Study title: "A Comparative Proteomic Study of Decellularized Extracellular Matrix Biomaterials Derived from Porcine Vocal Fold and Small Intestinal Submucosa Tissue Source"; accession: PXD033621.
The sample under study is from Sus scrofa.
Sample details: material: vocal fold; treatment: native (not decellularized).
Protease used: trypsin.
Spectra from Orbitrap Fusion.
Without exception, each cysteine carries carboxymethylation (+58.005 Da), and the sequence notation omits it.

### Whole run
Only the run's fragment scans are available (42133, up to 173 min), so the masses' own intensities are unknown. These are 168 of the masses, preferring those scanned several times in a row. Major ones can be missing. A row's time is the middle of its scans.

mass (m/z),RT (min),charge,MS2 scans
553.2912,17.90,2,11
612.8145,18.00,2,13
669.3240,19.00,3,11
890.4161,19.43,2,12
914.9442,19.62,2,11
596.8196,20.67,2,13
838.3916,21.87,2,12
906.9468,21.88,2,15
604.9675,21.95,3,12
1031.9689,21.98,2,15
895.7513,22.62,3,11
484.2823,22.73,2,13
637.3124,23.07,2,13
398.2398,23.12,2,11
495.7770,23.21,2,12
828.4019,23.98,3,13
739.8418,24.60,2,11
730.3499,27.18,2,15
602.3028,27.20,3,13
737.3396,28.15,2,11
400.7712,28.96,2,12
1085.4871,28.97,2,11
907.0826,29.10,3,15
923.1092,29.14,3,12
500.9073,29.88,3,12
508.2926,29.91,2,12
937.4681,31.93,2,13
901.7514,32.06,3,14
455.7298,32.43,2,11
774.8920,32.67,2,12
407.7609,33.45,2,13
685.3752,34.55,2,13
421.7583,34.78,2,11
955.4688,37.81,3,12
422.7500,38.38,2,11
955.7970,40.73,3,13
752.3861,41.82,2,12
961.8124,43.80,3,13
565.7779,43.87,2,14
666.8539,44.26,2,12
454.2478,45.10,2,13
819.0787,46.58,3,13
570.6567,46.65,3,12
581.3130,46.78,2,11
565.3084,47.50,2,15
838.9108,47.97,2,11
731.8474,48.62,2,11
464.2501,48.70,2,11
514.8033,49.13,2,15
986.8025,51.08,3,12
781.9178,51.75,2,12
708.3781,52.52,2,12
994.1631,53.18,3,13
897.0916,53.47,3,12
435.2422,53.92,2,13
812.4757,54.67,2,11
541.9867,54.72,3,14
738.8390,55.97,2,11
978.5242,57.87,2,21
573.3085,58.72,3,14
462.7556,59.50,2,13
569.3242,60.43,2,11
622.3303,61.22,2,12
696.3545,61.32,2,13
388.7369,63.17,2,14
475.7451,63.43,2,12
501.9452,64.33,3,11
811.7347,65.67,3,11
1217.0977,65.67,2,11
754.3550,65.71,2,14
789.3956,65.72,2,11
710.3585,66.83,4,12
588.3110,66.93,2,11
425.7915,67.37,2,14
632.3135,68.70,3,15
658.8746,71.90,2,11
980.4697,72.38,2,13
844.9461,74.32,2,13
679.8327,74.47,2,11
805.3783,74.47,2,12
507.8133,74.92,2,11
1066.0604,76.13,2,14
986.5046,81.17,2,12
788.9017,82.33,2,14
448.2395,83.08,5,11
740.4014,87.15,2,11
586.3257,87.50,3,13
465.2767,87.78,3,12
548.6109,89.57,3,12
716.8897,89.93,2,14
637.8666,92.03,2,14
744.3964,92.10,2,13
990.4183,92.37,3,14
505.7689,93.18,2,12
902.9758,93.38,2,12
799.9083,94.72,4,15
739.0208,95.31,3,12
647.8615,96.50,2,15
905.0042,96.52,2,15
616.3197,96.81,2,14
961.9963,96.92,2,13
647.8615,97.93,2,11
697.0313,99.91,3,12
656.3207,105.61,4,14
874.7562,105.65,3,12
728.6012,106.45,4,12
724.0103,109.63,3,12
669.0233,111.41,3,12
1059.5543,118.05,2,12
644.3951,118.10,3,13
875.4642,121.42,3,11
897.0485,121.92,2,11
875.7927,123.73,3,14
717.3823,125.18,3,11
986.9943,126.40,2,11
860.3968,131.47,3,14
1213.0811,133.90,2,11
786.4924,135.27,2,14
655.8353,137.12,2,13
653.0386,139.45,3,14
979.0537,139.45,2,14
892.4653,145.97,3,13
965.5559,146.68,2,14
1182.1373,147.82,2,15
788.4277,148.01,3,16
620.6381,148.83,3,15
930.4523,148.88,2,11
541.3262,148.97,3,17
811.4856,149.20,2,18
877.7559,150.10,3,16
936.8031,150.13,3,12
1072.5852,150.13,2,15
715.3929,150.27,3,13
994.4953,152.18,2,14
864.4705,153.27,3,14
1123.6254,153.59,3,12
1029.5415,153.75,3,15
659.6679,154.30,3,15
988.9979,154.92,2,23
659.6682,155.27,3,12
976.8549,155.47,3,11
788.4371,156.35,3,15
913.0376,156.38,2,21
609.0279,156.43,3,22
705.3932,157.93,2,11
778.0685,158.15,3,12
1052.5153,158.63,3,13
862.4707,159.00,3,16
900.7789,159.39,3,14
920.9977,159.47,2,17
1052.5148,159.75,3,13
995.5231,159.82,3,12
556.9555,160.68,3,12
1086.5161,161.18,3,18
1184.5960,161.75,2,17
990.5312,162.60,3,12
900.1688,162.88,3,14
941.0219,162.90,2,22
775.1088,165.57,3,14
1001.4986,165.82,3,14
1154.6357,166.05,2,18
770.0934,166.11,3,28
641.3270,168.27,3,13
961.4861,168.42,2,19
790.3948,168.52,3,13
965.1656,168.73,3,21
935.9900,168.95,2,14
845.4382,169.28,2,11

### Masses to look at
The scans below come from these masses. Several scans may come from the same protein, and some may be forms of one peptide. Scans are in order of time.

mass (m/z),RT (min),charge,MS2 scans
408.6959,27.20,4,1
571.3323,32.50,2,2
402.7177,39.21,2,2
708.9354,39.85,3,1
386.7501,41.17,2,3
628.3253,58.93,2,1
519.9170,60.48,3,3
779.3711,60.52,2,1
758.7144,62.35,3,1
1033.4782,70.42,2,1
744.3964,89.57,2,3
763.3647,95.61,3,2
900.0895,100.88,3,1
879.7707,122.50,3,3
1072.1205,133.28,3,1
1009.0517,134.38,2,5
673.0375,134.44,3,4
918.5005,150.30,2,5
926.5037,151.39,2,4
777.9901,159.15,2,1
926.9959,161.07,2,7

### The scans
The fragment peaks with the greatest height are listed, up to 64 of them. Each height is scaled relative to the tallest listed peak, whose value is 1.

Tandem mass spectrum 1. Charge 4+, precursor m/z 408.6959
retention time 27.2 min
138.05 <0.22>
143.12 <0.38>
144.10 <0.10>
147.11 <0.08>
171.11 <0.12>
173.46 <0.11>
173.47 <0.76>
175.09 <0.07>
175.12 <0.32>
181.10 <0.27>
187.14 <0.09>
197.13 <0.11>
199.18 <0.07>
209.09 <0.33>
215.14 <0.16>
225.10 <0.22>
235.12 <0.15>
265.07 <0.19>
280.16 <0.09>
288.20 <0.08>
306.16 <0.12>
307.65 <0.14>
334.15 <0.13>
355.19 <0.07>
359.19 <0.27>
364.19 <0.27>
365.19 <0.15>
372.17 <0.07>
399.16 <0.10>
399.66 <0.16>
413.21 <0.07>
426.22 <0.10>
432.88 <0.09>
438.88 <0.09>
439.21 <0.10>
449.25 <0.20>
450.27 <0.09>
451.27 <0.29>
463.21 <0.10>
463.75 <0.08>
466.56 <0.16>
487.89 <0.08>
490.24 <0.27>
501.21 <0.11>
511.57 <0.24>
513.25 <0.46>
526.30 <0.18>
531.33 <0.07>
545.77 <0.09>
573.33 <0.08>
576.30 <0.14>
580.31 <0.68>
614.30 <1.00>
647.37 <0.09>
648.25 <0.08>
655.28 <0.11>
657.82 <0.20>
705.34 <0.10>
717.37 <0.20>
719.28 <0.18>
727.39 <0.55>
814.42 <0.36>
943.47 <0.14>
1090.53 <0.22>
Assignments: 175.12 (y1 +R), 288.20 (y2 +I), 451.27 (y3 +Y), 580.31 (y4 +E), 717.37 (y5 +H), 359.19 (y5 2+), 814.42 (y6 +P), 943.47 (y7 +E), 1090.53 (y8 +F), 545.77 (y8 2+), 614.30 (y9 2+ +H), 657.82 (y10 2+ +S), 438.88 (y10 3+), 487.89 (y11 3+ +M(+15.99)), 511.57 (y12 3+ +A), 171.11 (b2 +VA), 143.12 (a2), 372.17 (internal-SHF), 501.21 (internal-SHFE), 439.21 (y10 3+ 13C)
Likeliest peptide: VAM(+15.99)SHFEPHEYIR
Confidence: 0.99
Alternatives: none close
Protein: Aconitate hydratase, mitochondrial (ACO2, P16276)

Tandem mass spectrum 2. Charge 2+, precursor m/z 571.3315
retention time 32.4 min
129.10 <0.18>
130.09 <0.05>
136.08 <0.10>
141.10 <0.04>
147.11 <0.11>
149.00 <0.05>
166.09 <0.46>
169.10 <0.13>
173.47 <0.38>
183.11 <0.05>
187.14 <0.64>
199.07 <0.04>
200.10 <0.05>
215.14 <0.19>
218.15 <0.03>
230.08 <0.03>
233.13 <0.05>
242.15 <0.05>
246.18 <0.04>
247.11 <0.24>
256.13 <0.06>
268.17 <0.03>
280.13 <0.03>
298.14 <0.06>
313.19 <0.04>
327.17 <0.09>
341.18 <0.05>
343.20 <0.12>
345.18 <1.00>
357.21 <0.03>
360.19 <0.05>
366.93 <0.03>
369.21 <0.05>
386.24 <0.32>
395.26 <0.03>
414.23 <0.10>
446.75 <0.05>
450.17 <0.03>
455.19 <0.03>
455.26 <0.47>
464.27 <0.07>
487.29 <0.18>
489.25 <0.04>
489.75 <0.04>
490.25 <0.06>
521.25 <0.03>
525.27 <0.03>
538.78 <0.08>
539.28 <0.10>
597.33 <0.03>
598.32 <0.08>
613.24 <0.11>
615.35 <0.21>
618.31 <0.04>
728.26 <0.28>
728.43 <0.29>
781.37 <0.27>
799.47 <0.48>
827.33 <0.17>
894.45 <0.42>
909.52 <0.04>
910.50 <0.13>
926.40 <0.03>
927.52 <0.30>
Assignments: 147.11 (y1 +K), 218.15 (y2 +A), 386.24 (y4 +PA), 487.29 (y5 +T), 615.35 (y6 +Q), 728.43 (y7 +L), 799.47 (y8 +A), 927.52 (y9 +Q), 464.27 (y9 2+), 215.14 (b2 +TL), 343.20 (b3 +Q), 414.23 (b4 +A), 129.10 (y1-H2O), 130.09 (y1-NH3), 369.21 (y4-NH3), 597.33 (y6-H2O), 598.32 (y6-NH3), 909.52 (y9-H2O), 910.50 (y9-NH3), 455.26 (y9-H2O 2+), 187.14 (a2), 141.10 (internal-PA-CO), 169.10 (internal-PA), 200.10 (internal-QA), 242.15 (internal-LQ), 313.19 (internal-LQA), 327.17 (internal-QTP), 341.18 (internal-TPAA)
Likeliest peptide: TLQALQTPAAK
Confidence: 0.99
Alternatives: none close
Protein: Ras GTPase-activating-like protein IQGAP1 (ZNF774, A0A8D1QUC7)

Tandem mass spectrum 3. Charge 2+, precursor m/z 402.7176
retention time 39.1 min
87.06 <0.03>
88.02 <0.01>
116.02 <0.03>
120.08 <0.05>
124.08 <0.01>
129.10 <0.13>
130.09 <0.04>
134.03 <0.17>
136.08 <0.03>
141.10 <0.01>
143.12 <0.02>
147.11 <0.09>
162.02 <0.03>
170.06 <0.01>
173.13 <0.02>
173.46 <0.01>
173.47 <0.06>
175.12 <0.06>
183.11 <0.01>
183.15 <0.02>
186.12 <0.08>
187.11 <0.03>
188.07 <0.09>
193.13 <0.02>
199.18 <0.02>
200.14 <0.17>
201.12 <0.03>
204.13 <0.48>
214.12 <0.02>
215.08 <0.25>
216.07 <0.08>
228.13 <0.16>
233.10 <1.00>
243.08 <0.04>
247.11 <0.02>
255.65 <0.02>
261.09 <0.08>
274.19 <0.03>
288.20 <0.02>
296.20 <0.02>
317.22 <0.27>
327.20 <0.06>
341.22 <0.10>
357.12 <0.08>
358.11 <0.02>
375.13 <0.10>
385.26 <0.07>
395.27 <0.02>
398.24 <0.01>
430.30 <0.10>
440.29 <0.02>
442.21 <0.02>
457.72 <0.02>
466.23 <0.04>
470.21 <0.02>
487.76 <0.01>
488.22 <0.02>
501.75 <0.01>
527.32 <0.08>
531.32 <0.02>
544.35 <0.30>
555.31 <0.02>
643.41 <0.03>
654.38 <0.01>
Assignments: 147.11 (y1 +K), 204.13 (y2 +G), 317.22 (y3 +I), 430.30 (y4 +L), 544.35 (y5 +N), 643.41 (y6 +V), 261.09 (b2 +CV), 375.13 (b3 +N), 488.22 (b4 +L), 129.10 (y1-H2O), 130.09 (y1-NH3), 186.12 (y2-H2O), 187.11 (y2-NH3), 527.32 (y5-NH3), 243.08 (b2-H2O), 357.12 (b3-H2O), 470.21 (b4-H2O), 134.03 (a1), 233.10 (a2), 200.14 (internal-NL-CO), 214.12 (internal-VN), 228.13 (internal-NL), 327.20 (internal-VNL), 341.22 (internal-NLI), 398.24 (internal-NLIG), 440.29 (internal-VNLI), 87.06 (N immonium)
Likeliest peptide: CVNLIGK
Confidence: 0.99
Alternatives: none close
Protein: Fibrillin-1 (FBN1, Q9TV36)

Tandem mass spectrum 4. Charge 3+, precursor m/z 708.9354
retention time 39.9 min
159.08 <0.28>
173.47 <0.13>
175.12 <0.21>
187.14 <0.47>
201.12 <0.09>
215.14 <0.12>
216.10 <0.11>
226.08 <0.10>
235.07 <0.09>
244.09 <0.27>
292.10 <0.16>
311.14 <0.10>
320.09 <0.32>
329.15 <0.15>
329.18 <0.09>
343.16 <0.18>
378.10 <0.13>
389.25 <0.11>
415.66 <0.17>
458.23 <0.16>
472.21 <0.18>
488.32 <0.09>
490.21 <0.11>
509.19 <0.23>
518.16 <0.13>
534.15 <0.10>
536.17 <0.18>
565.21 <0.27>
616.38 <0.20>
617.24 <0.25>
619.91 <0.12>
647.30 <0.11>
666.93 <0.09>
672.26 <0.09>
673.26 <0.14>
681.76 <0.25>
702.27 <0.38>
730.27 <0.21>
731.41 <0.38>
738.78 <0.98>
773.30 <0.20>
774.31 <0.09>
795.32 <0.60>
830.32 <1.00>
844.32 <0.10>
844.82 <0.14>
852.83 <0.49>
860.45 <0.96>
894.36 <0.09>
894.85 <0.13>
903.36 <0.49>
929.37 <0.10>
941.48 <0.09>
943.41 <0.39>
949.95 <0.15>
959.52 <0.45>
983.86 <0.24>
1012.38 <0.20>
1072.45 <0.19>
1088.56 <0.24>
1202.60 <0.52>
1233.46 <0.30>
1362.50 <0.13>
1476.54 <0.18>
Assignments: 175.12 (y1 +R), 226.08 (y3 2+ +CD), 565.21 (y4 +N), 702.27 (y5 +H), 773.30 (y6 +A), 830.32 (y7 +G), 415.66 (y7 2+), 943.41 (y8 +I), 472.21 (y8 2+), 1072.45 (y9 +E), 1233.46 (y10 +C), 617.24 (y10 2+), 1362.50 (y11 +E), 681.76 (y11 2+), 1476.54 (y12 +N), 738.78 (y12 2+), 795.32 (y13 2+ +I), 852.83 (y14 2+ +D), 903.36 (y15 2+ +T), 983.86 (y16 2+ +C), 1012.38 (y17 2+ +G), 159.08 (b2 +TG), 320.09 (b3 +C), 536.17 (b5 +TD), 730.27 (y12-NH3 2+), 844.32 (y14-NH3 2+), 894.36 (y15-H2O 2+), 894.85 (y15-NH3 2+), 518.16 (b5-H2O), 292.10 (a3), 216.10 (internal-NE-CO), 244.09 (internal-NE), 343.16 (internal-DIN), 378.10 (internal-CTD), 534.15 (internal-NECE), 844.82 (y14-NH3 2+ 13C)
Likeliest peptide: TGCTDINECEIGAHNCDR
Confidence: 0.99
Alternatives: none close
Protein: Fibrillin-1 (FBN1, Q9TV36)

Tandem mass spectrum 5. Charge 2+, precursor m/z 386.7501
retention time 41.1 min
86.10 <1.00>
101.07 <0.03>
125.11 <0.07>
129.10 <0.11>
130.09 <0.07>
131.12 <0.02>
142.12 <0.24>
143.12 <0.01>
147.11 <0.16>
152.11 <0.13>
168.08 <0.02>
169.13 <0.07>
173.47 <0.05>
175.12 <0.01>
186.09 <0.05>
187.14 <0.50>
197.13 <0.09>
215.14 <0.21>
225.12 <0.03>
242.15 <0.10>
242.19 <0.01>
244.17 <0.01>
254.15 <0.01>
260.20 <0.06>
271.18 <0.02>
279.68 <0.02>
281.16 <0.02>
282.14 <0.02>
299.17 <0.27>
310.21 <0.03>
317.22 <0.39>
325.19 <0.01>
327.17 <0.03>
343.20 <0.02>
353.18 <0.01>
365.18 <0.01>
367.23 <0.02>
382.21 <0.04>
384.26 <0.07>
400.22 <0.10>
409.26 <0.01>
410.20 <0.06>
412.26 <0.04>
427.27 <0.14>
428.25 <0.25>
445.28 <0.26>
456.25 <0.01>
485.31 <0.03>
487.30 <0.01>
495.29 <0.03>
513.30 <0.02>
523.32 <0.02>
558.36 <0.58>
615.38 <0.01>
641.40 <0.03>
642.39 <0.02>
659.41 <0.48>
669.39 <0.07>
Assignments: 147.11 (y1 +K), 260.20 (y2 +L), 317.22 (y3 +G), 445.28 (y4 +Q), 558.36 (y5 +I), 279.68 (y5 2+), 659.41 (y6 +T), 215.14 (b2 +LT), 513.30 (b5 +IQG), 129.10 (y1-H2O), 130.09 (y1-NH3), 242.19 (y2-H2O), 427.27 (y4-H2O), 428.25 (y4-NH3), 641.40 (y6-H2O), 642.39 (y6-NH3), 197.13 (b2-H2O), 310.21 (b3-H2O), 495.29 (b5-H2O), 187.14 (a2), 485.31 (a5), 186.09 (internal-QG), 242.15 (internal-IQ), 299.17 (internal-IQG), 325.19 (internal-TIQ-H2O), 343.20 (internal-TIQ), 400.22 (internal-TIQG), 412.26 (internal-IQGL), 86.10 (L/I immonium), 101.07 (Q immonium)
Likeliest peptide: LTIQGLK
Confidence: 0.95
Alternatives: none close
Protein: Aconitate hydratase, mitochondrial (ACO2, P16276)

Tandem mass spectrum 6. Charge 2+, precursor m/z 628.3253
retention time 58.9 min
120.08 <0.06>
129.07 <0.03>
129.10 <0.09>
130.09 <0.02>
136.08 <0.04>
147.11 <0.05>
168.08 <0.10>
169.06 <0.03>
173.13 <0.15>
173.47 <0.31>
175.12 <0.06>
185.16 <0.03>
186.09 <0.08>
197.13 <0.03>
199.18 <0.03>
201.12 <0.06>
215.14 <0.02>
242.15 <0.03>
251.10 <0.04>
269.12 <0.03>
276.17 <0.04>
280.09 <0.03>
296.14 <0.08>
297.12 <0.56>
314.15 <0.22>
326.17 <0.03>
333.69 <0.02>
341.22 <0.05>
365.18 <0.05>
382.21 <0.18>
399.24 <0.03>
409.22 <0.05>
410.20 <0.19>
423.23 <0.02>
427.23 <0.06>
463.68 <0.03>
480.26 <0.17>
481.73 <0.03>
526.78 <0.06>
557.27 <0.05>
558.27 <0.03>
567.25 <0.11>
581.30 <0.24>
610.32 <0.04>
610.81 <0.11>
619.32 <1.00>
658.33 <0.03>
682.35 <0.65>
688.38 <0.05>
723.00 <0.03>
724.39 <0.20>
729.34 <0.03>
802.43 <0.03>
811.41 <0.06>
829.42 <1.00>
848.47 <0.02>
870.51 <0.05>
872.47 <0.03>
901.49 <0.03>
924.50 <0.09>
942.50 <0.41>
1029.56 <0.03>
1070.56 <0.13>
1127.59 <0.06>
Assignments: 175.12 (y1 +R), 276.17 (y2 +T), 423.23 (y3 +F), 480.26 (y4 +G), 581.30 (y5 +T), 682.35 (y6 +T), 829.42 (y7 +F), 942.50 (y8 +I), 1070.56 (y9 +Q), 1127.59 (y10 +G), 186.09 (b2 +QG), 314.15 (b3 +Q), 427.23 (b4 +I), 811.41 (y7-H2O), 924.50 (y8-H2O), 526.78 (y9-H2O 2+), 168.08 (b2-H2O), 169.06 (b2-NH3), 296.14 (b3-H2O), 297.12 (b3-NH3), 409.22 (b4-H2O), 410.20 (b4-NH3), 557.27 (b5-NH3), 658.33 (b6-NH3), 399.24 (a4), 619.32 (precursor-H2O 2+), 242.15 (internal-QI), 120.08 (F immonium)
Likeliest peptide: QGQIFTTGFTR
Confidence: 0.99
Alternatives: none close
Protein: Coronin (A0A8D0UEE7)

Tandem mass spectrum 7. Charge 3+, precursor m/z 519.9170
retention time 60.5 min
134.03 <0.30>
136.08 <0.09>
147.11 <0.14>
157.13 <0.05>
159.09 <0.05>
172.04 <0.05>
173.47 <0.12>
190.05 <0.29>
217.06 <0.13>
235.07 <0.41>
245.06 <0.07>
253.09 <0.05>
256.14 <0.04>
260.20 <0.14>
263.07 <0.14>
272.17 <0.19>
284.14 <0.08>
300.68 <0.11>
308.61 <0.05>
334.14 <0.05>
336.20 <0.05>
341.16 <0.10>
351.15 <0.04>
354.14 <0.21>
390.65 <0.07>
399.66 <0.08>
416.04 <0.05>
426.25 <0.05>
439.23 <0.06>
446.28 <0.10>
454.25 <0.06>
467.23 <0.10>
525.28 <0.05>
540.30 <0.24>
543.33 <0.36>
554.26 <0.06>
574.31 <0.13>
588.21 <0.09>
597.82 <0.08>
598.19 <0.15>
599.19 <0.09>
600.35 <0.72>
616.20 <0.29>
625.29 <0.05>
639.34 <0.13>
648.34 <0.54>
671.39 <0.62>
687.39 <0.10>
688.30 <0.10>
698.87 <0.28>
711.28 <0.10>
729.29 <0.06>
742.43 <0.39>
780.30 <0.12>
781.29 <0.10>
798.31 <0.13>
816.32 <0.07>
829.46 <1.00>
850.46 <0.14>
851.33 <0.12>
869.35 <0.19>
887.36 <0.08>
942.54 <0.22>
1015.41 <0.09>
Assignments: 147.11 (y1 +K), 260.20 (y2 +L), 446.28 (y3 +W), 543.33 (y4 +P), 272.17 (y4 2+), 600.35 (y5 +G), 300.68 (y5 2+), 671.39 (y6 +A), 336.20 (y6 2+), 742.43 (y7 +A), 829.46 (y8 +S), 942.54 (y9 +I), 540.30 (y10 2+ +H), 597.82 (y11 2+ +D), 648.34 (y12 2+ +T), 698.87 (y13 2+ +T), 263.07 (b2 +CT), 616.20 (b5 +TDH), 308.61 (b5 2+), 729.29 (b6 +I), 816.32 (b7 +S), 887.36 (b8 +A), 1015.41 (b10 +AG), 639.34 (y12-H2O 2+), 245.06 (b2-H2O), 598.19 (b5-H2O), 711.28 (b6-H2O), 798.31 (b7-H2O), 399.66 (b7-H2O 2+), 869.35 (b8-H2O), 134.03 (a1), 235.07 (a2), 588.21 (a5), 253.09 (internal-DH), 256.14 (internal-PW-CO), 284.14 (internal-PW), 341.16 (internal-GPW), 354.14 (internal-TDH), 454.25 (internal-GPWL), 467.23 (internal-TDHI), 159.09 (W immonium)
Likeliest peptide: CTTDHISAAGPWLK
Confidence: 0.99
Alternatives: none close
Protein: Aconitate hydratase, mitochondrial (ACO2, P16276)

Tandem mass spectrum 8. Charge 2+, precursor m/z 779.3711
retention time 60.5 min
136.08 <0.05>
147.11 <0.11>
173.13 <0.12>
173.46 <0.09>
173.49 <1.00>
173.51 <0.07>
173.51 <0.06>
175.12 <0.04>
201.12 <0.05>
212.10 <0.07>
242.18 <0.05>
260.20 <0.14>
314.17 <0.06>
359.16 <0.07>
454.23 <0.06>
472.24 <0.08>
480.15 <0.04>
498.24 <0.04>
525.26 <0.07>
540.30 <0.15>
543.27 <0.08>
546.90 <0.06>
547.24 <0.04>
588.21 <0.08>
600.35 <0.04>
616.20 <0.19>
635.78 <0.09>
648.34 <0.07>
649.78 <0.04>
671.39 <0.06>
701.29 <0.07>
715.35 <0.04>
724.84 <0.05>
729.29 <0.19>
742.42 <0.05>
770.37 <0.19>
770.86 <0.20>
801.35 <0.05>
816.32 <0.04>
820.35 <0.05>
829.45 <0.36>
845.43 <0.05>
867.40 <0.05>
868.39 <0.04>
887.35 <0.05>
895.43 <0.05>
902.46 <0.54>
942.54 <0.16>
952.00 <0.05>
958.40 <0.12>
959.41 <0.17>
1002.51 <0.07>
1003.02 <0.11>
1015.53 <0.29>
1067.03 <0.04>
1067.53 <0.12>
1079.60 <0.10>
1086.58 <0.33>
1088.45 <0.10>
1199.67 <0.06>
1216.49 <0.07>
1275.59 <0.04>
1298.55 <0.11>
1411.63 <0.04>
The same neutral mass as scan 7, at another charge and at about the same time. Recurring here: that scan's y2, y5, y6, y7, y8, y9, y10 2+ and y12 2+.
Assignments: 147.11 (y1 +K), 260.20 (y2 +L), 600.35 (y5 +GPW), 671.39 (y6 +A), 742.42 (y7 +A), 829.45 (y8 +S), 942.54 (y9 +I), 1079.60 (y10 +H), 540.30 (y10 2+), 648.34 (y12 2+ +TD), 616.20 (b5), 729.29 (b6 +I), 816.32 (b7 +S), 887.35 (b8 +A), 958.40 (b9 +A), 1298.55 (b12 +GPW), 649.78 (b12 2+), 1411.63 (b13 +L), 242.18 (y2-H2O), 588.21 (a5), 701.29 (a6), 770.37 (precursor-H2O 2+), 770.86 (precursor-NH3 2+)
Likeliest peptide: CTTDHISAAGPWLK
Confidence: 0.99
Alternatives: none close
Protein: Aconitate hydratase, mitochondrial (ACO2, P16276)
Another precursor seems to contribute: ASAELALGENNEVLK, charge 2, m/z 779.41; its peaks: 359.16 (b4), 543.27 (b6), 845.43 (y7), 902.46 (y8), 1015.53 (y9), 1086.58 (y10)

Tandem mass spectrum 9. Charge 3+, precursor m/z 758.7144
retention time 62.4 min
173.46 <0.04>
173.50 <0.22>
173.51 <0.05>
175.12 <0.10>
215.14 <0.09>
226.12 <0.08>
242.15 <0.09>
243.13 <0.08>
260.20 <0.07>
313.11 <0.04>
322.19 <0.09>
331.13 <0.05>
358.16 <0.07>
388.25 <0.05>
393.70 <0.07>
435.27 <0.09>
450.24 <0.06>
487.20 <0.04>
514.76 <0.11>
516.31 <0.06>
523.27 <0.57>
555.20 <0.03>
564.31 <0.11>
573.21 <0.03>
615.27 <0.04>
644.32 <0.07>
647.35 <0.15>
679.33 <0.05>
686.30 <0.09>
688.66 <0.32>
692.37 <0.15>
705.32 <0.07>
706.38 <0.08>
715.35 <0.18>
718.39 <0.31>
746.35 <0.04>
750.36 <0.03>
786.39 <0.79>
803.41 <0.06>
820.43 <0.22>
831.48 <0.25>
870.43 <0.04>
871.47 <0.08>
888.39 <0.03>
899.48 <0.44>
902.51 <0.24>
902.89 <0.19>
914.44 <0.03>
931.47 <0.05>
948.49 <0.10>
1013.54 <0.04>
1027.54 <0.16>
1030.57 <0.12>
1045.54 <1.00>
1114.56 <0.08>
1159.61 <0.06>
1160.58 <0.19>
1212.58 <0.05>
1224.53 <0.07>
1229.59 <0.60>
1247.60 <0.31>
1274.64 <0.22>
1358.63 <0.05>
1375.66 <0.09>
Assignments: 175.12 (y1 +R), 322.19 (y2 +F), 435.27 (y3 +L), 564.31 (y4 +E), 692.37 (y5 +Q), 820.43 (y6 +Q), 948.49 (y7 +Q), 1045.54 (y8 +P), 523.27 (y8 2+), 1160.58 (y9 +D), 1247.60 (y10 +S), 1375.66 (y11 +Q), 644.32 (b5), 715.35 (b6 +A), 786.39 (b7 +A), 393.70 (b7 2+), 899.48 (b8 +L), 450.24 (b8 2+), 1027.54 (b9 +Q), 1114.56 (b10 +S), 1229.59 (b11 +D), 803.41 (y6-NH3), 931.47 (y7-NH3), 514.76 (y8-NH3 2+), 1358.63 (y11-NH3), 679.33 (y11-H2O 2+), 226.12 (internal-PQ), 242.15 (internal-LQ), 313.11 (internal-QSD-H2O), 331.13 (internal-QSD)
Likeliest peptide: IRENMAALQSDPQQQELFR
Confidence: 0.99
Alternatives: none close
Protein: Very long-chain specific acyl-CoA dehydrogenase, mitochondrial (ACADVL, A0A8D1QAI8)
Another precursor seems to contribute: IEDEQALAMQLQK, charge 2, m/z 758.89; its peaks: 243.13 (b2), 388.25 (y3), 487.20 (b4), 516.31 (y4), 647.35 (y5), 686.30 (b6), 718.39 (y6), 831.48 (y7), 902.51 (y8), 1030.57 (y9), 1159.61 (y10), 1274.64 (y11)

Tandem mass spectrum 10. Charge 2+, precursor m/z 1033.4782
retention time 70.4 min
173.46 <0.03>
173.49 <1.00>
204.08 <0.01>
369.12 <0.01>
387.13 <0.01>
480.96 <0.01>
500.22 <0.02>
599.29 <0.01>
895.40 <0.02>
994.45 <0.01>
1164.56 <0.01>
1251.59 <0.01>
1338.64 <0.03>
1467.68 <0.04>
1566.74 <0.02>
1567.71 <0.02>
Assignments: 895.40 (y7), 994.45 (y8 +V), 1164.56 (y10 +GL), 1251.59 (y11 +S), 1338.64 (y12 +S), 1467.68 (y13 +E), 1566.74 (y14 +V), 387.13 (b3 +CPQ), 500.22 (b4 +L), 599.29 (b5 +V), 369.12 (b3-H2O)
Likeliest peptide: CPQLVESSGLVNEQYEGR
Confidence: 0.90
Alternatives: none close
Protein: Polymeric immunoglobulin receptor (Q9N2H7)

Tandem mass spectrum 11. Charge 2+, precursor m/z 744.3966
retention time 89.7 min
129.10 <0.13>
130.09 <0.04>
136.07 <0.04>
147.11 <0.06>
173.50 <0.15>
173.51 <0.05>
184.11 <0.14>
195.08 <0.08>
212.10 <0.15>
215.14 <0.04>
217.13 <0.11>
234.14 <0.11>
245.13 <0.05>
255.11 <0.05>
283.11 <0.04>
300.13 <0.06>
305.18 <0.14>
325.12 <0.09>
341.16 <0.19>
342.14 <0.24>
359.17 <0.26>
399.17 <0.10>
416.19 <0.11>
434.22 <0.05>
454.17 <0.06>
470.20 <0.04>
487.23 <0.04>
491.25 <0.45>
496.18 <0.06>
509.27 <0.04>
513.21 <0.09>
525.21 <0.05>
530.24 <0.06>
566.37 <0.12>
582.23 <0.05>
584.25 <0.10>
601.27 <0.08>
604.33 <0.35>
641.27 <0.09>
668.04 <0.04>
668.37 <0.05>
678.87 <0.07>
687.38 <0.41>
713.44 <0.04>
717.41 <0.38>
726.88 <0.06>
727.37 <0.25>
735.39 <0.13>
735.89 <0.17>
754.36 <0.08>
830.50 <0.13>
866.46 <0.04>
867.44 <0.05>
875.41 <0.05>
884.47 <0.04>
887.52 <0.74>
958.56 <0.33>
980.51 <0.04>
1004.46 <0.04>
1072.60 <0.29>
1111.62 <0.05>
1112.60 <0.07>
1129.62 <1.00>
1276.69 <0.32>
Assignments: 147.11 (y1 +K), 234.14 (y2 +S), 305.18 (y3 +A), 434.22 (y4 +E), 491.25 (y5 +G), 604.33 (y6 +L), 717.41 (y7 +L), 830.50 (y8 +L), 887.52 (y9 +G), 958.56 (y10 +A), 1072.60 (y11 +N), 1129.62 (y12 +G), 1276.69 (y13 +F), 687.38 (y14 2+ +P), 212.10 (b2 +NP), 359.17 (b3 +F), 416.19 (b4 +G), 530.24 (b5 +N), 601.27 (b6 +A), 884.47 (b9 +GLL), 129.10 (y1-H2O), 130.09 (y1-NH3), 1111.62 (y12-H2O), 1112.60 (y12-NH3), 678.87 (y14-NH3 2+), 195.08 (b2-NH3), 341.16 (b3-H2O), 342.14 (b3-NH3), 399.17 (b4-NH3), 513.21 (b5-NH3), 584.25 (b6-NH3), 641.27 (b7-NH3), 754.36 (b8-NH3), 866.46 (b9-H2O), 867.44 (b9-NH3), 980.51 (b10-NH3), 184.11 (a2), 735.39 (precursor-H2O 2+), 735.89 (precursor-NH3 2+), 217.13 (internal-PF-CO), 245.13 (internal-PF), 300.13 (internal-GNAG), 487.23 (internal-PFGNA)
Likeliest peptide: NPFGNAGLLLGEASK
Confidence: 0.99
Alternatives: none close
Protein: Very long-chain specific acyl-CoA dehydrogenase, mitochondrial (ACADVL, A0A8D1QAI8)

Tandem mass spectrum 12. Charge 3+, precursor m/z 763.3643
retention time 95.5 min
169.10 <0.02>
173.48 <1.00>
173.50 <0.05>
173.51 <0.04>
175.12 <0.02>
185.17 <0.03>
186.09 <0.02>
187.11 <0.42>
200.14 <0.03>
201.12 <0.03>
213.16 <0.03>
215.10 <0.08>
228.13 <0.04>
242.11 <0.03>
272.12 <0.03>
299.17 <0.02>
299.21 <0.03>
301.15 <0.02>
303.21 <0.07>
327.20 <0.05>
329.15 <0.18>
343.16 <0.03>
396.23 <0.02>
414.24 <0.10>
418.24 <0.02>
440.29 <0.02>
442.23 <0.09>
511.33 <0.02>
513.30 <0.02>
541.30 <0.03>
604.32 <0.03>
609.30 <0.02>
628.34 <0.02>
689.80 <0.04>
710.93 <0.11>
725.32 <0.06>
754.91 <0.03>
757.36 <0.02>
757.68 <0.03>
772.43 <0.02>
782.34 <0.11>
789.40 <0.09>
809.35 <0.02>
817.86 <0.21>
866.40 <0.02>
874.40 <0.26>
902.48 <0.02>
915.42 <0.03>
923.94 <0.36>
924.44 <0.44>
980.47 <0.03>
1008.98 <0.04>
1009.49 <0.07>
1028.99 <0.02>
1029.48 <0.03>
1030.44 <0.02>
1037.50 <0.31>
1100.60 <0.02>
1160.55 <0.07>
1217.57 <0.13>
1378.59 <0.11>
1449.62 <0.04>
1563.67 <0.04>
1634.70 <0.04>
Assignments: 303.21 (y2 +RK), 418.24 (y3 +D), 604.32 (y4 +W), 789.40 (y6 +GQ), 902.48 (y7 +I), 1160.55 (y9 +PC), 1217.57 (y10 +G), 609.30 (y10 2+), 1378.59 (y11 +C), 689.80 (y11 2+), 1449.62 (y12 +A), 725.32 (y12 2+), 1563.67 (y13 +N), 782.34 (y13 2+), 1634.70 (y14 +A), 817.86 (y14 2+), 874.40 (y15 2+ +L), 923.94 (y16 2+ +V), 980.47 (y17 2+ +I), 1008.98 (y18 2+ +G), 1037.50 (y19 2+ +G), 215.10 (b2 +DV), 272.12 (b3 +G), 329.15 (b4 +G), 442.23 (b5 +I), 541.30 (b6 +V), 809.35 (y14-NH3 2+), 915.42 (y16-NH3 2+), 1028.99 (y19-NH3 2+), 187.11 (a2), 301.15 (a4), 414.24 (a5), 513.30 (a6), 757.36 (precursor-H2O 3+), 185.17 (internal-IV-CO), 186.09 (internal-AN), 213.16 (internal-IV), 228.13 (internal-GGI), 299.17 (internal-LAN), 327.20 (internal-VGGI), 924.44 (y16 2+ 13C), 1009.49 (y18 2+ 13C)
Likeliest peptide: DVGGIVLANACGPCIGQWDRK
Confidence: 0.99
Alternatives: none close
Protein: Aconitate hydratase, mitochondrial (ACO2, P16276)

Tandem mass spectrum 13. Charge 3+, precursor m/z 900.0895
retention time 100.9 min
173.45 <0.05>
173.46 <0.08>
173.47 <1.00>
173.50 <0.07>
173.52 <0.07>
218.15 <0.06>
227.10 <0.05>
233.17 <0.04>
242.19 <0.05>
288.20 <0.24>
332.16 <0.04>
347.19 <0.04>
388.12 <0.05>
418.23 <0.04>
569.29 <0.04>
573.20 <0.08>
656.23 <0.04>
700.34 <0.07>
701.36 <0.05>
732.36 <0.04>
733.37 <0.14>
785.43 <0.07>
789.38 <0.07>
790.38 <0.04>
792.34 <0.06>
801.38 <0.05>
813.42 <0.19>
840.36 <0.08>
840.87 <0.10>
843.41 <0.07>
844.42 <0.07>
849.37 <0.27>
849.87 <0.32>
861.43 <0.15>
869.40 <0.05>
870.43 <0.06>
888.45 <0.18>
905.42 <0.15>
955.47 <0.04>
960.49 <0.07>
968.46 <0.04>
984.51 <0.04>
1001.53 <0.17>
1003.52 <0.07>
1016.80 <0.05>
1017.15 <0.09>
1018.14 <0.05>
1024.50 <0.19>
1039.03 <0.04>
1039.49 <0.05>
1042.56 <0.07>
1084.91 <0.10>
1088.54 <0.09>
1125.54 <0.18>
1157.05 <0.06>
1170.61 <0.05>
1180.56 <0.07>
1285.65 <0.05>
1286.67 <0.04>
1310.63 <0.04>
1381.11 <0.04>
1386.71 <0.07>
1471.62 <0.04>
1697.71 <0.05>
Assignments: 218.15 (y2 +AK), 347.19 (y3 +E), 418.23 (y4 +A), 733.37 (y7 +SDL), 861.43 (y8 +Q), 1024.50 (y9 +Y), 1125.54 (y10 +T), 1310.63 (y12 +GQ), 1471.62 (y13 +C), 1697.71 (y15 +PE), 849.37 (y15 2+), 569.29 (b6), 732.36 (b7 +Y), 789.38 (b8 +G), 888.45 (b9 +V), 1001.53 (b10 +I), 843.41 (y8-H2O), 844.42 (y8-NH3), 792.34 (y14-NH3 2+), 840.36 (y15-H2O 2+), 840.87 (y15-NH3 2+), 870.43 (b9-H2O), 388.12 (internal-PEC), 573.20 (internal-PECGQ), 849.87 (y15 2+ 13C)
Likeliest peptide: SPDVGLYGVIPECGQTYQSDLAEAK
Confidence: 0.99
Alternatives: none close
Protein: Ras GTPase-activating-like protein IQGAP1 (ZNF774, A0A8D1QUC7)

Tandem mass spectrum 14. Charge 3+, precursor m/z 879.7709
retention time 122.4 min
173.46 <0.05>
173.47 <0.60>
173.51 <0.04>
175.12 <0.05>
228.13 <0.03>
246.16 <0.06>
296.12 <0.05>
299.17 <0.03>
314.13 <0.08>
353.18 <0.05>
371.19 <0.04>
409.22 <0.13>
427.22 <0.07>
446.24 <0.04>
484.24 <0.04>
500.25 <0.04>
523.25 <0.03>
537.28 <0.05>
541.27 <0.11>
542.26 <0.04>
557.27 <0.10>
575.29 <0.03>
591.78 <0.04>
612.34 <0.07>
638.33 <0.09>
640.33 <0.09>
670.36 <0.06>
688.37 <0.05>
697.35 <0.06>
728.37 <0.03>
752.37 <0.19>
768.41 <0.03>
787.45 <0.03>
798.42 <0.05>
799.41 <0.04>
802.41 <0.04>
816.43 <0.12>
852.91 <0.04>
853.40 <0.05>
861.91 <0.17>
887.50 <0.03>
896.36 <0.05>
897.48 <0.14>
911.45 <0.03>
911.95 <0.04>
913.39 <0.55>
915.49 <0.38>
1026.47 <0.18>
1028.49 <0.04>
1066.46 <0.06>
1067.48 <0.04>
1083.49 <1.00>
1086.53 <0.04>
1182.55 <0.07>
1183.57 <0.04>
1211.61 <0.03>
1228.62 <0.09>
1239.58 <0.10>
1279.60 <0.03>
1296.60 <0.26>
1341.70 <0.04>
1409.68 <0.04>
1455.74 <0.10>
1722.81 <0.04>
Assignments: 175.12 (y1 +R), 246.16 (y2 +A), 409.22 (y3 +Y), 537.28 (y4 +Q), 638.33 (y5 +T), 752.37 (y6 +N), 913.39 (y7 +C), 1026.47 (y8 +L), 1083.49 (y9 +G), 1182.55 (y10 +V), 591.78 (y10 2+), 1239.58 (y11 +G), 1296.60 (y12 +G), 1409.68 (y13 +L), 1722.81 (y16 +PSE), 861.91 (y16 2+), 911.45 (y17 2+ +V), 371.19 (b4), 575.29 (b6 +FG), 688.37 (b7 +L), 816.43 (b8 +Q), 915.49 (b9 +V), 1228.62 (b12 +PSE), 1341.70 (b13 +L), 1455.74 (b15 +GG), 896.36 (y7-NH3), 1066.46 (y9-NH3), 852.91 (y16-H2O 2+), 853.40 (y16-NH3 2+), 353.18 (b4-H2O), 500.25 (b5-H2O), 557.27 (b6-H2O), 670.36 (b7-H2O), 798.42 (b8-H2O), 799.41 (b8-NH3), 897.48 (b9-H2O), 887.50 (a9), 228.13 (internal-QV), 296.12 (internal-PSE-H2O), 299.17 (internal-GLQ), 314.13 (internal-PSE), 427.22 (internal-PSEL), 446.24 (internal-FGLQ), 484.24 (internal-PSELG), 541.27 (internal-PSELGG), 911.95 (y17 2+ 13C)
Likeliest peptide: ELGAFGLQVPSELGGVGLCNTQYAR
Confidence: 0.99
Alternatives: none close
Protein: Very long-chain specific acyl-CoA dehydrogenase, mitochondrial (ACADVL, A0A8D1QAI8)

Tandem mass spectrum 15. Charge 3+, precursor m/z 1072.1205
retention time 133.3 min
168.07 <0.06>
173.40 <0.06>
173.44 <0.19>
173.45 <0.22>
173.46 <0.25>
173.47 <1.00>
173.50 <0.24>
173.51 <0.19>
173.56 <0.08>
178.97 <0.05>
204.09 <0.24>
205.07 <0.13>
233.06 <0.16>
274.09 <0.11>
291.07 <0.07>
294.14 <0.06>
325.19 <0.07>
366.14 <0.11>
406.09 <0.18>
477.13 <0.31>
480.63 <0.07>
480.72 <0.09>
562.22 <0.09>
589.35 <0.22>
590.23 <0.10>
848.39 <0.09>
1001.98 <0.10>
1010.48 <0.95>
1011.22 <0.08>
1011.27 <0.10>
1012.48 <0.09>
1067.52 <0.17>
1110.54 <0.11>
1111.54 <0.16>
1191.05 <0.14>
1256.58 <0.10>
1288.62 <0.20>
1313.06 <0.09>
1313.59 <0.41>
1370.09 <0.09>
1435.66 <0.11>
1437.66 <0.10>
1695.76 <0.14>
Assignments: 1288.62 (y11), 1695.76 (y14 +CVF), 848.39 (y14 2+), 1010.48 (y17 2+ +PNI), 1110.54 (y19 2+ +SL), 1191.05 (y20 2+ +C), 233.06 (b2 +AC), 477.13 (b4 +ED), 1001.98 (y17-NH3 2+), 205.07 (a2), 325.19 (internal-LPN), 406.09 (internal-CED)
Likeliest peptide: ACEDIDECSLPNICVFGTCHNLP(+15.99)GLFR
Confidence: 0.25
Alternatives: ACEDIDECSLPNICVFGTCH(+15.99)NLPGLFR [0.15]
Protein: a variant or close relative of Fibrillin-1 (FBN1, Q9TV36), if the peptide is right

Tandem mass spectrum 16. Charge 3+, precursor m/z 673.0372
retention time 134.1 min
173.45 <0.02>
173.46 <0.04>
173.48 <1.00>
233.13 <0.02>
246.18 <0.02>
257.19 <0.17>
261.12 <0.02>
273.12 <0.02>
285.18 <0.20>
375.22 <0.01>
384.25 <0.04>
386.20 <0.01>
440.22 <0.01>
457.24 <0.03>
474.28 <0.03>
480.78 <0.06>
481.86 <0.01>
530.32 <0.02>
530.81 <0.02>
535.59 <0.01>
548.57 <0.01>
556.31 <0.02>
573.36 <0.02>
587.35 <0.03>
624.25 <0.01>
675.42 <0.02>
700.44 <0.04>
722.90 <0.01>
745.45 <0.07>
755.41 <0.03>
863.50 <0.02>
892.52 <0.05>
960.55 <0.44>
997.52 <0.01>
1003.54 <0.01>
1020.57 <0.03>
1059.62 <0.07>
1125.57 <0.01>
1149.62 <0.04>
Assignments: 246.18 (y2 +VK), 375.22 (y3 +E), 573.36 (y5 +VV), 745.45 (y7 +AT), 892.52 (y8 +F), 1020.57 (y9 +Q), 1149.62 (y10 +E), 273.12 (b3 +SGQ), 386.20 (b4 +L), 457.24 (b5 +A), 556.31 (b6 +V), 755.41 (b8 +QA), 997.52 (b10 +LE), 1003.54 (y9-NH3), 440.22 (b5-NH3)
Likeliest peptide: SGQLAVQALEQFATVVEVK
Confidence: 0.99
Alternatives: none close
Protein: Very long-chain specific acyl-CoA dehydrogenase, mitochondrial (ACADVL, A0A8D1QAI8)

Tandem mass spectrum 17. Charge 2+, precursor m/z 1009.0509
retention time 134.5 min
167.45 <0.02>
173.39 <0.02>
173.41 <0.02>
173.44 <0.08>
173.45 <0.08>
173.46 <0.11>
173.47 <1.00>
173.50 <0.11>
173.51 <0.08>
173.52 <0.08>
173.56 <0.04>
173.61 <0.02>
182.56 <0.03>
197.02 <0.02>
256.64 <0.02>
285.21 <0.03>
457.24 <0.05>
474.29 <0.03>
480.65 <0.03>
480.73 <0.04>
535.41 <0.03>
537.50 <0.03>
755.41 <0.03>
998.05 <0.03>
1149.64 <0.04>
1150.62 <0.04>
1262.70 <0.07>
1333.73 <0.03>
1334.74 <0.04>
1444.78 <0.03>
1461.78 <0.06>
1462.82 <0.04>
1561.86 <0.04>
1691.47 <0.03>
Assignments: 474.29 (y4), 1262.70 (y11), 1333.73 (y12 +A), 1461.78 (y13 +Q), 457.24 (b5), 755.41 (b8 +VQA), 1444.78 (y13-NH3), 1334.74 (y12 13C)
Likeliest peptide: SGQLAVQALEQFATVVEVK
Confidence: 0.90
Alternatives: none close
Protein: Very long-chain specific acyl-CoA dehydrogenase, mitochondrial (ACADVL, A0A8D1QAI8)

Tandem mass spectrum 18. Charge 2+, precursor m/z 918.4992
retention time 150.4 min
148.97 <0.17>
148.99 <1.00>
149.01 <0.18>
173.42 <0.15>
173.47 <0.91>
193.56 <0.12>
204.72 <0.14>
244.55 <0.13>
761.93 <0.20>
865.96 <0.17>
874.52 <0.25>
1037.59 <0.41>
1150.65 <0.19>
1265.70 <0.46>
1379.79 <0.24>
Assignments: 874.52 (y8), 1037.59 (y9 +Y), 1150.65 (y10 +L), 1265.70 (y11 +D)
Likeliest peptide: LADSAIDLYAMVVVLSR
Confidence: 0.90
Alternatives: none close
Protein: Very long-chain specific acyl-CoA dehydrogenase, mitochondrial (ACADVL, A0A8D1QAI8)

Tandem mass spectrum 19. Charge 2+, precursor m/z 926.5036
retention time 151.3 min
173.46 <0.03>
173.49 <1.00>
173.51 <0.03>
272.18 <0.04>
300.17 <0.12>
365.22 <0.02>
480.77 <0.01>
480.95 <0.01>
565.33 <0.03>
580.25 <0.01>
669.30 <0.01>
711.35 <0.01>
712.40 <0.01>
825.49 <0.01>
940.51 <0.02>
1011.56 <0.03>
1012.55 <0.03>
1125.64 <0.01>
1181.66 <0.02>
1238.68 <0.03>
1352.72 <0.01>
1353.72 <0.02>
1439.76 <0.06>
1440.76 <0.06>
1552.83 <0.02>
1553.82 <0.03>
Assignments: 365.22 (y3 +FAK), 565.33 (y5 +TV), 712.40 (y6 +F), 825.49 (y7 +L), 940.51 (y8 +D), 1011.56 (y9 +A), 1181.66 (y11 +GL), 1238.68 (y12 +G), 1352.72 (y13 +N), 1439.76 (y14 +S), 1552.83 (y15 +I), 300.17 (b2 +IW), 711.35 (b7-NH3), 272.18 (a2), 1012.55 (y9 13C), 1440.76 (y14 13C), 1553.82 (y15 13C)
Likeliest peptide: IWISNGGLADLFTVFAK
Confidence: 0.99
Alternatives: none close
Protein: Very long-chain specific acyl-CoA dehydrogenase, mitochondrial (ACADVL, A0A8D1QAI8)

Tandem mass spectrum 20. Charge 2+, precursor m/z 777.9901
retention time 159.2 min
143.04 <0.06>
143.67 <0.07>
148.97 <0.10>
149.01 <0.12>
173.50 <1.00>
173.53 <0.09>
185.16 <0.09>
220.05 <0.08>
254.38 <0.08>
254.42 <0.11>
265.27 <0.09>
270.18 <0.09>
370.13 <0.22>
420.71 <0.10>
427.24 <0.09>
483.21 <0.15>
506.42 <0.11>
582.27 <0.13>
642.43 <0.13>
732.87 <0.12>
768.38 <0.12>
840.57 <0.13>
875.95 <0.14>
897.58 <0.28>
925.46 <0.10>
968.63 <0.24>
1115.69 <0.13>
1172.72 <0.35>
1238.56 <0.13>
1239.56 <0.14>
Assignments: 642.43 (y6), 840.57 (y8 +VV), 897.58 (y9 +G), 968.63 (y10 +A), 1115.69 (y11 +F), 1172.72 (y12 +G), 270.18 (b3 +LGV)
Likeliest peptide: LGVIGFAGVVGLLLAR
Confidence: 0.90
Alternatives: none close
Protein: MICOS complex subunit (APOO, A0A8D1MC70)

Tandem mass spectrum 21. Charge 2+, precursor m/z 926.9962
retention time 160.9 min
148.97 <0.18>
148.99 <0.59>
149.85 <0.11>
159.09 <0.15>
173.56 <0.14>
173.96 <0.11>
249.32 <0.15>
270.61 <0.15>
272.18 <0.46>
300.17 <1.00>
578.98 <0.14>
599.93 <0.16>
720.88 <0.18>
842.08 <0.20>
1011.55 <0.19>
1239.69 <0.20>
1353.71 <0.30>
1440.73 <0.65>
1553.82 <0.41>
Against scan 19, this peptide measures about 0.99 Da heavier. Recurring here: scan 19's b2 and y9. Moved by the same mass: scan 19's y13 to 1353.71, y14 to 1440.73, y15 to 1553.82.
Assignments: 1011.55 (y9), 1353.71 (y13), 1440.73 (y14 +S), 720.88 (y14 2+), 1553.82 (y15 +I), 300.17 (b2 +IW), 272.18 (a2), 159.09 (W immonium)
Likeliest peptide: IWISN(+0.98)GGLADLFTVFAK
Confidence: 0.85
Alternatives: none close
Protein: Very long-chain specific acyl-CoA dehydrogenase, mitochondrial (ACADVL, A0A8D1QAI8)

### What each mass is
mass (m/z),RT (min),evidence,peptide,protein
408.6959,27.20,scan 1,VAM(+15.99)SHFEPHEYIR,ACO2
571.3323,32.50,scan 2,TLQALQTPAAK,ZNF774
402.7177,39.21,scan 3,CVNLIGK,FBN1
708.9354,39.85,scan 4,TGCTDINECEIGAHNCDR,FBN1
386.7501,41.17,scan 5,LTIQGLK,ACO2
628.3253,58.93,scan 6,QGQIFTTGFTR,Coronin (A0A8D0UEE7)
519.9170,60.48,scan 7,CTTDHISAAGPWLK,ACO2
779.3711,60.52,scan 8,CTTDHISAAGPWLK,ACO2
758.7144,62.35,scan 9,IRENMAALQSDPQQQELFR,ACADVL
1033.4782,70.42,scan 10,CPQLVESSGLVNEQYEGR,Polymeric immunoglobulin receptor (Q9N2H7)
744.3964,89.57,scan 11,NPFGNAGLLLGEASK,ACADVL
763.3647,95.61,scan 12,DVGGIVLANACGPCIGQWDRK,ACO2
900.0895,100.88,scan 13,SPDVGLYGVIPECGQTYQSDLAEAK,ZNF774
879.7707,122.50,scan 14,ELGAFGLQVPSELGGVGLCNTQYAR,ACADVL
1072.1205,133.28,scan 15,ACEDIDECSLPNICVFGTCHNLP(+15.99)GLFR (only a guess),"a variant or close relative of FBN1, if the peptide is right"
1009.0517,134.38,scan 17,SGQLAVQALEQFATVVEVK,ACADVL
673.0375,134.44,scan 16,SGQLAVQALEQFATVVEVK,ACADVL
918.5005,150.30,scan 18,LADSAIDLYAMVVVLSR,ACADVL
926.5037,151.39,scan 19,IWISNGGLADLFTVFAK,ACADVL
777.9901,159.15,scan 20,LGVIGFAGVVGLLLAR,APOO
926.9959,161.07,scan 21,IWISN(+0.98)GGLADLFTVFAK,ACADVL

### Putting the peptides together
- Scans 1, 5, 7, 8 and 12: 4 peptides of Aconitate hydratase, mitochondrial (ACO2, P16276). These scans cover residues 32-44, 438-458, 592-605 and 724-730 of its 781 residues.
- Scans 2 and 13: 2 peptides of Ras GTPase-activating-like protein IQGAP1 (ZNF774, A0A8D1QUC7). These scans cover residues 609-619 and 700-724 of its 1709 residues.
- Scans 3 and 4: 2 peptides of Fibrillin-1 (FBN1, Q9TV36). These scans cover residues 1171-1177 and 1318-1335 of its 2871 residues. Scan 15 may belong here too.
- Scans 9, 11, 14, 16, 17, 18, 19 and 21: 6 peptides of Very long-chain specific acyl-CoA dehydrogenase, mitochondrial (ACADVL, A0A8D1QAI8). These scans cover residues 369-393, 479-495, 724-738, 763-781, 799-815 and 845-863 of its 886 residues.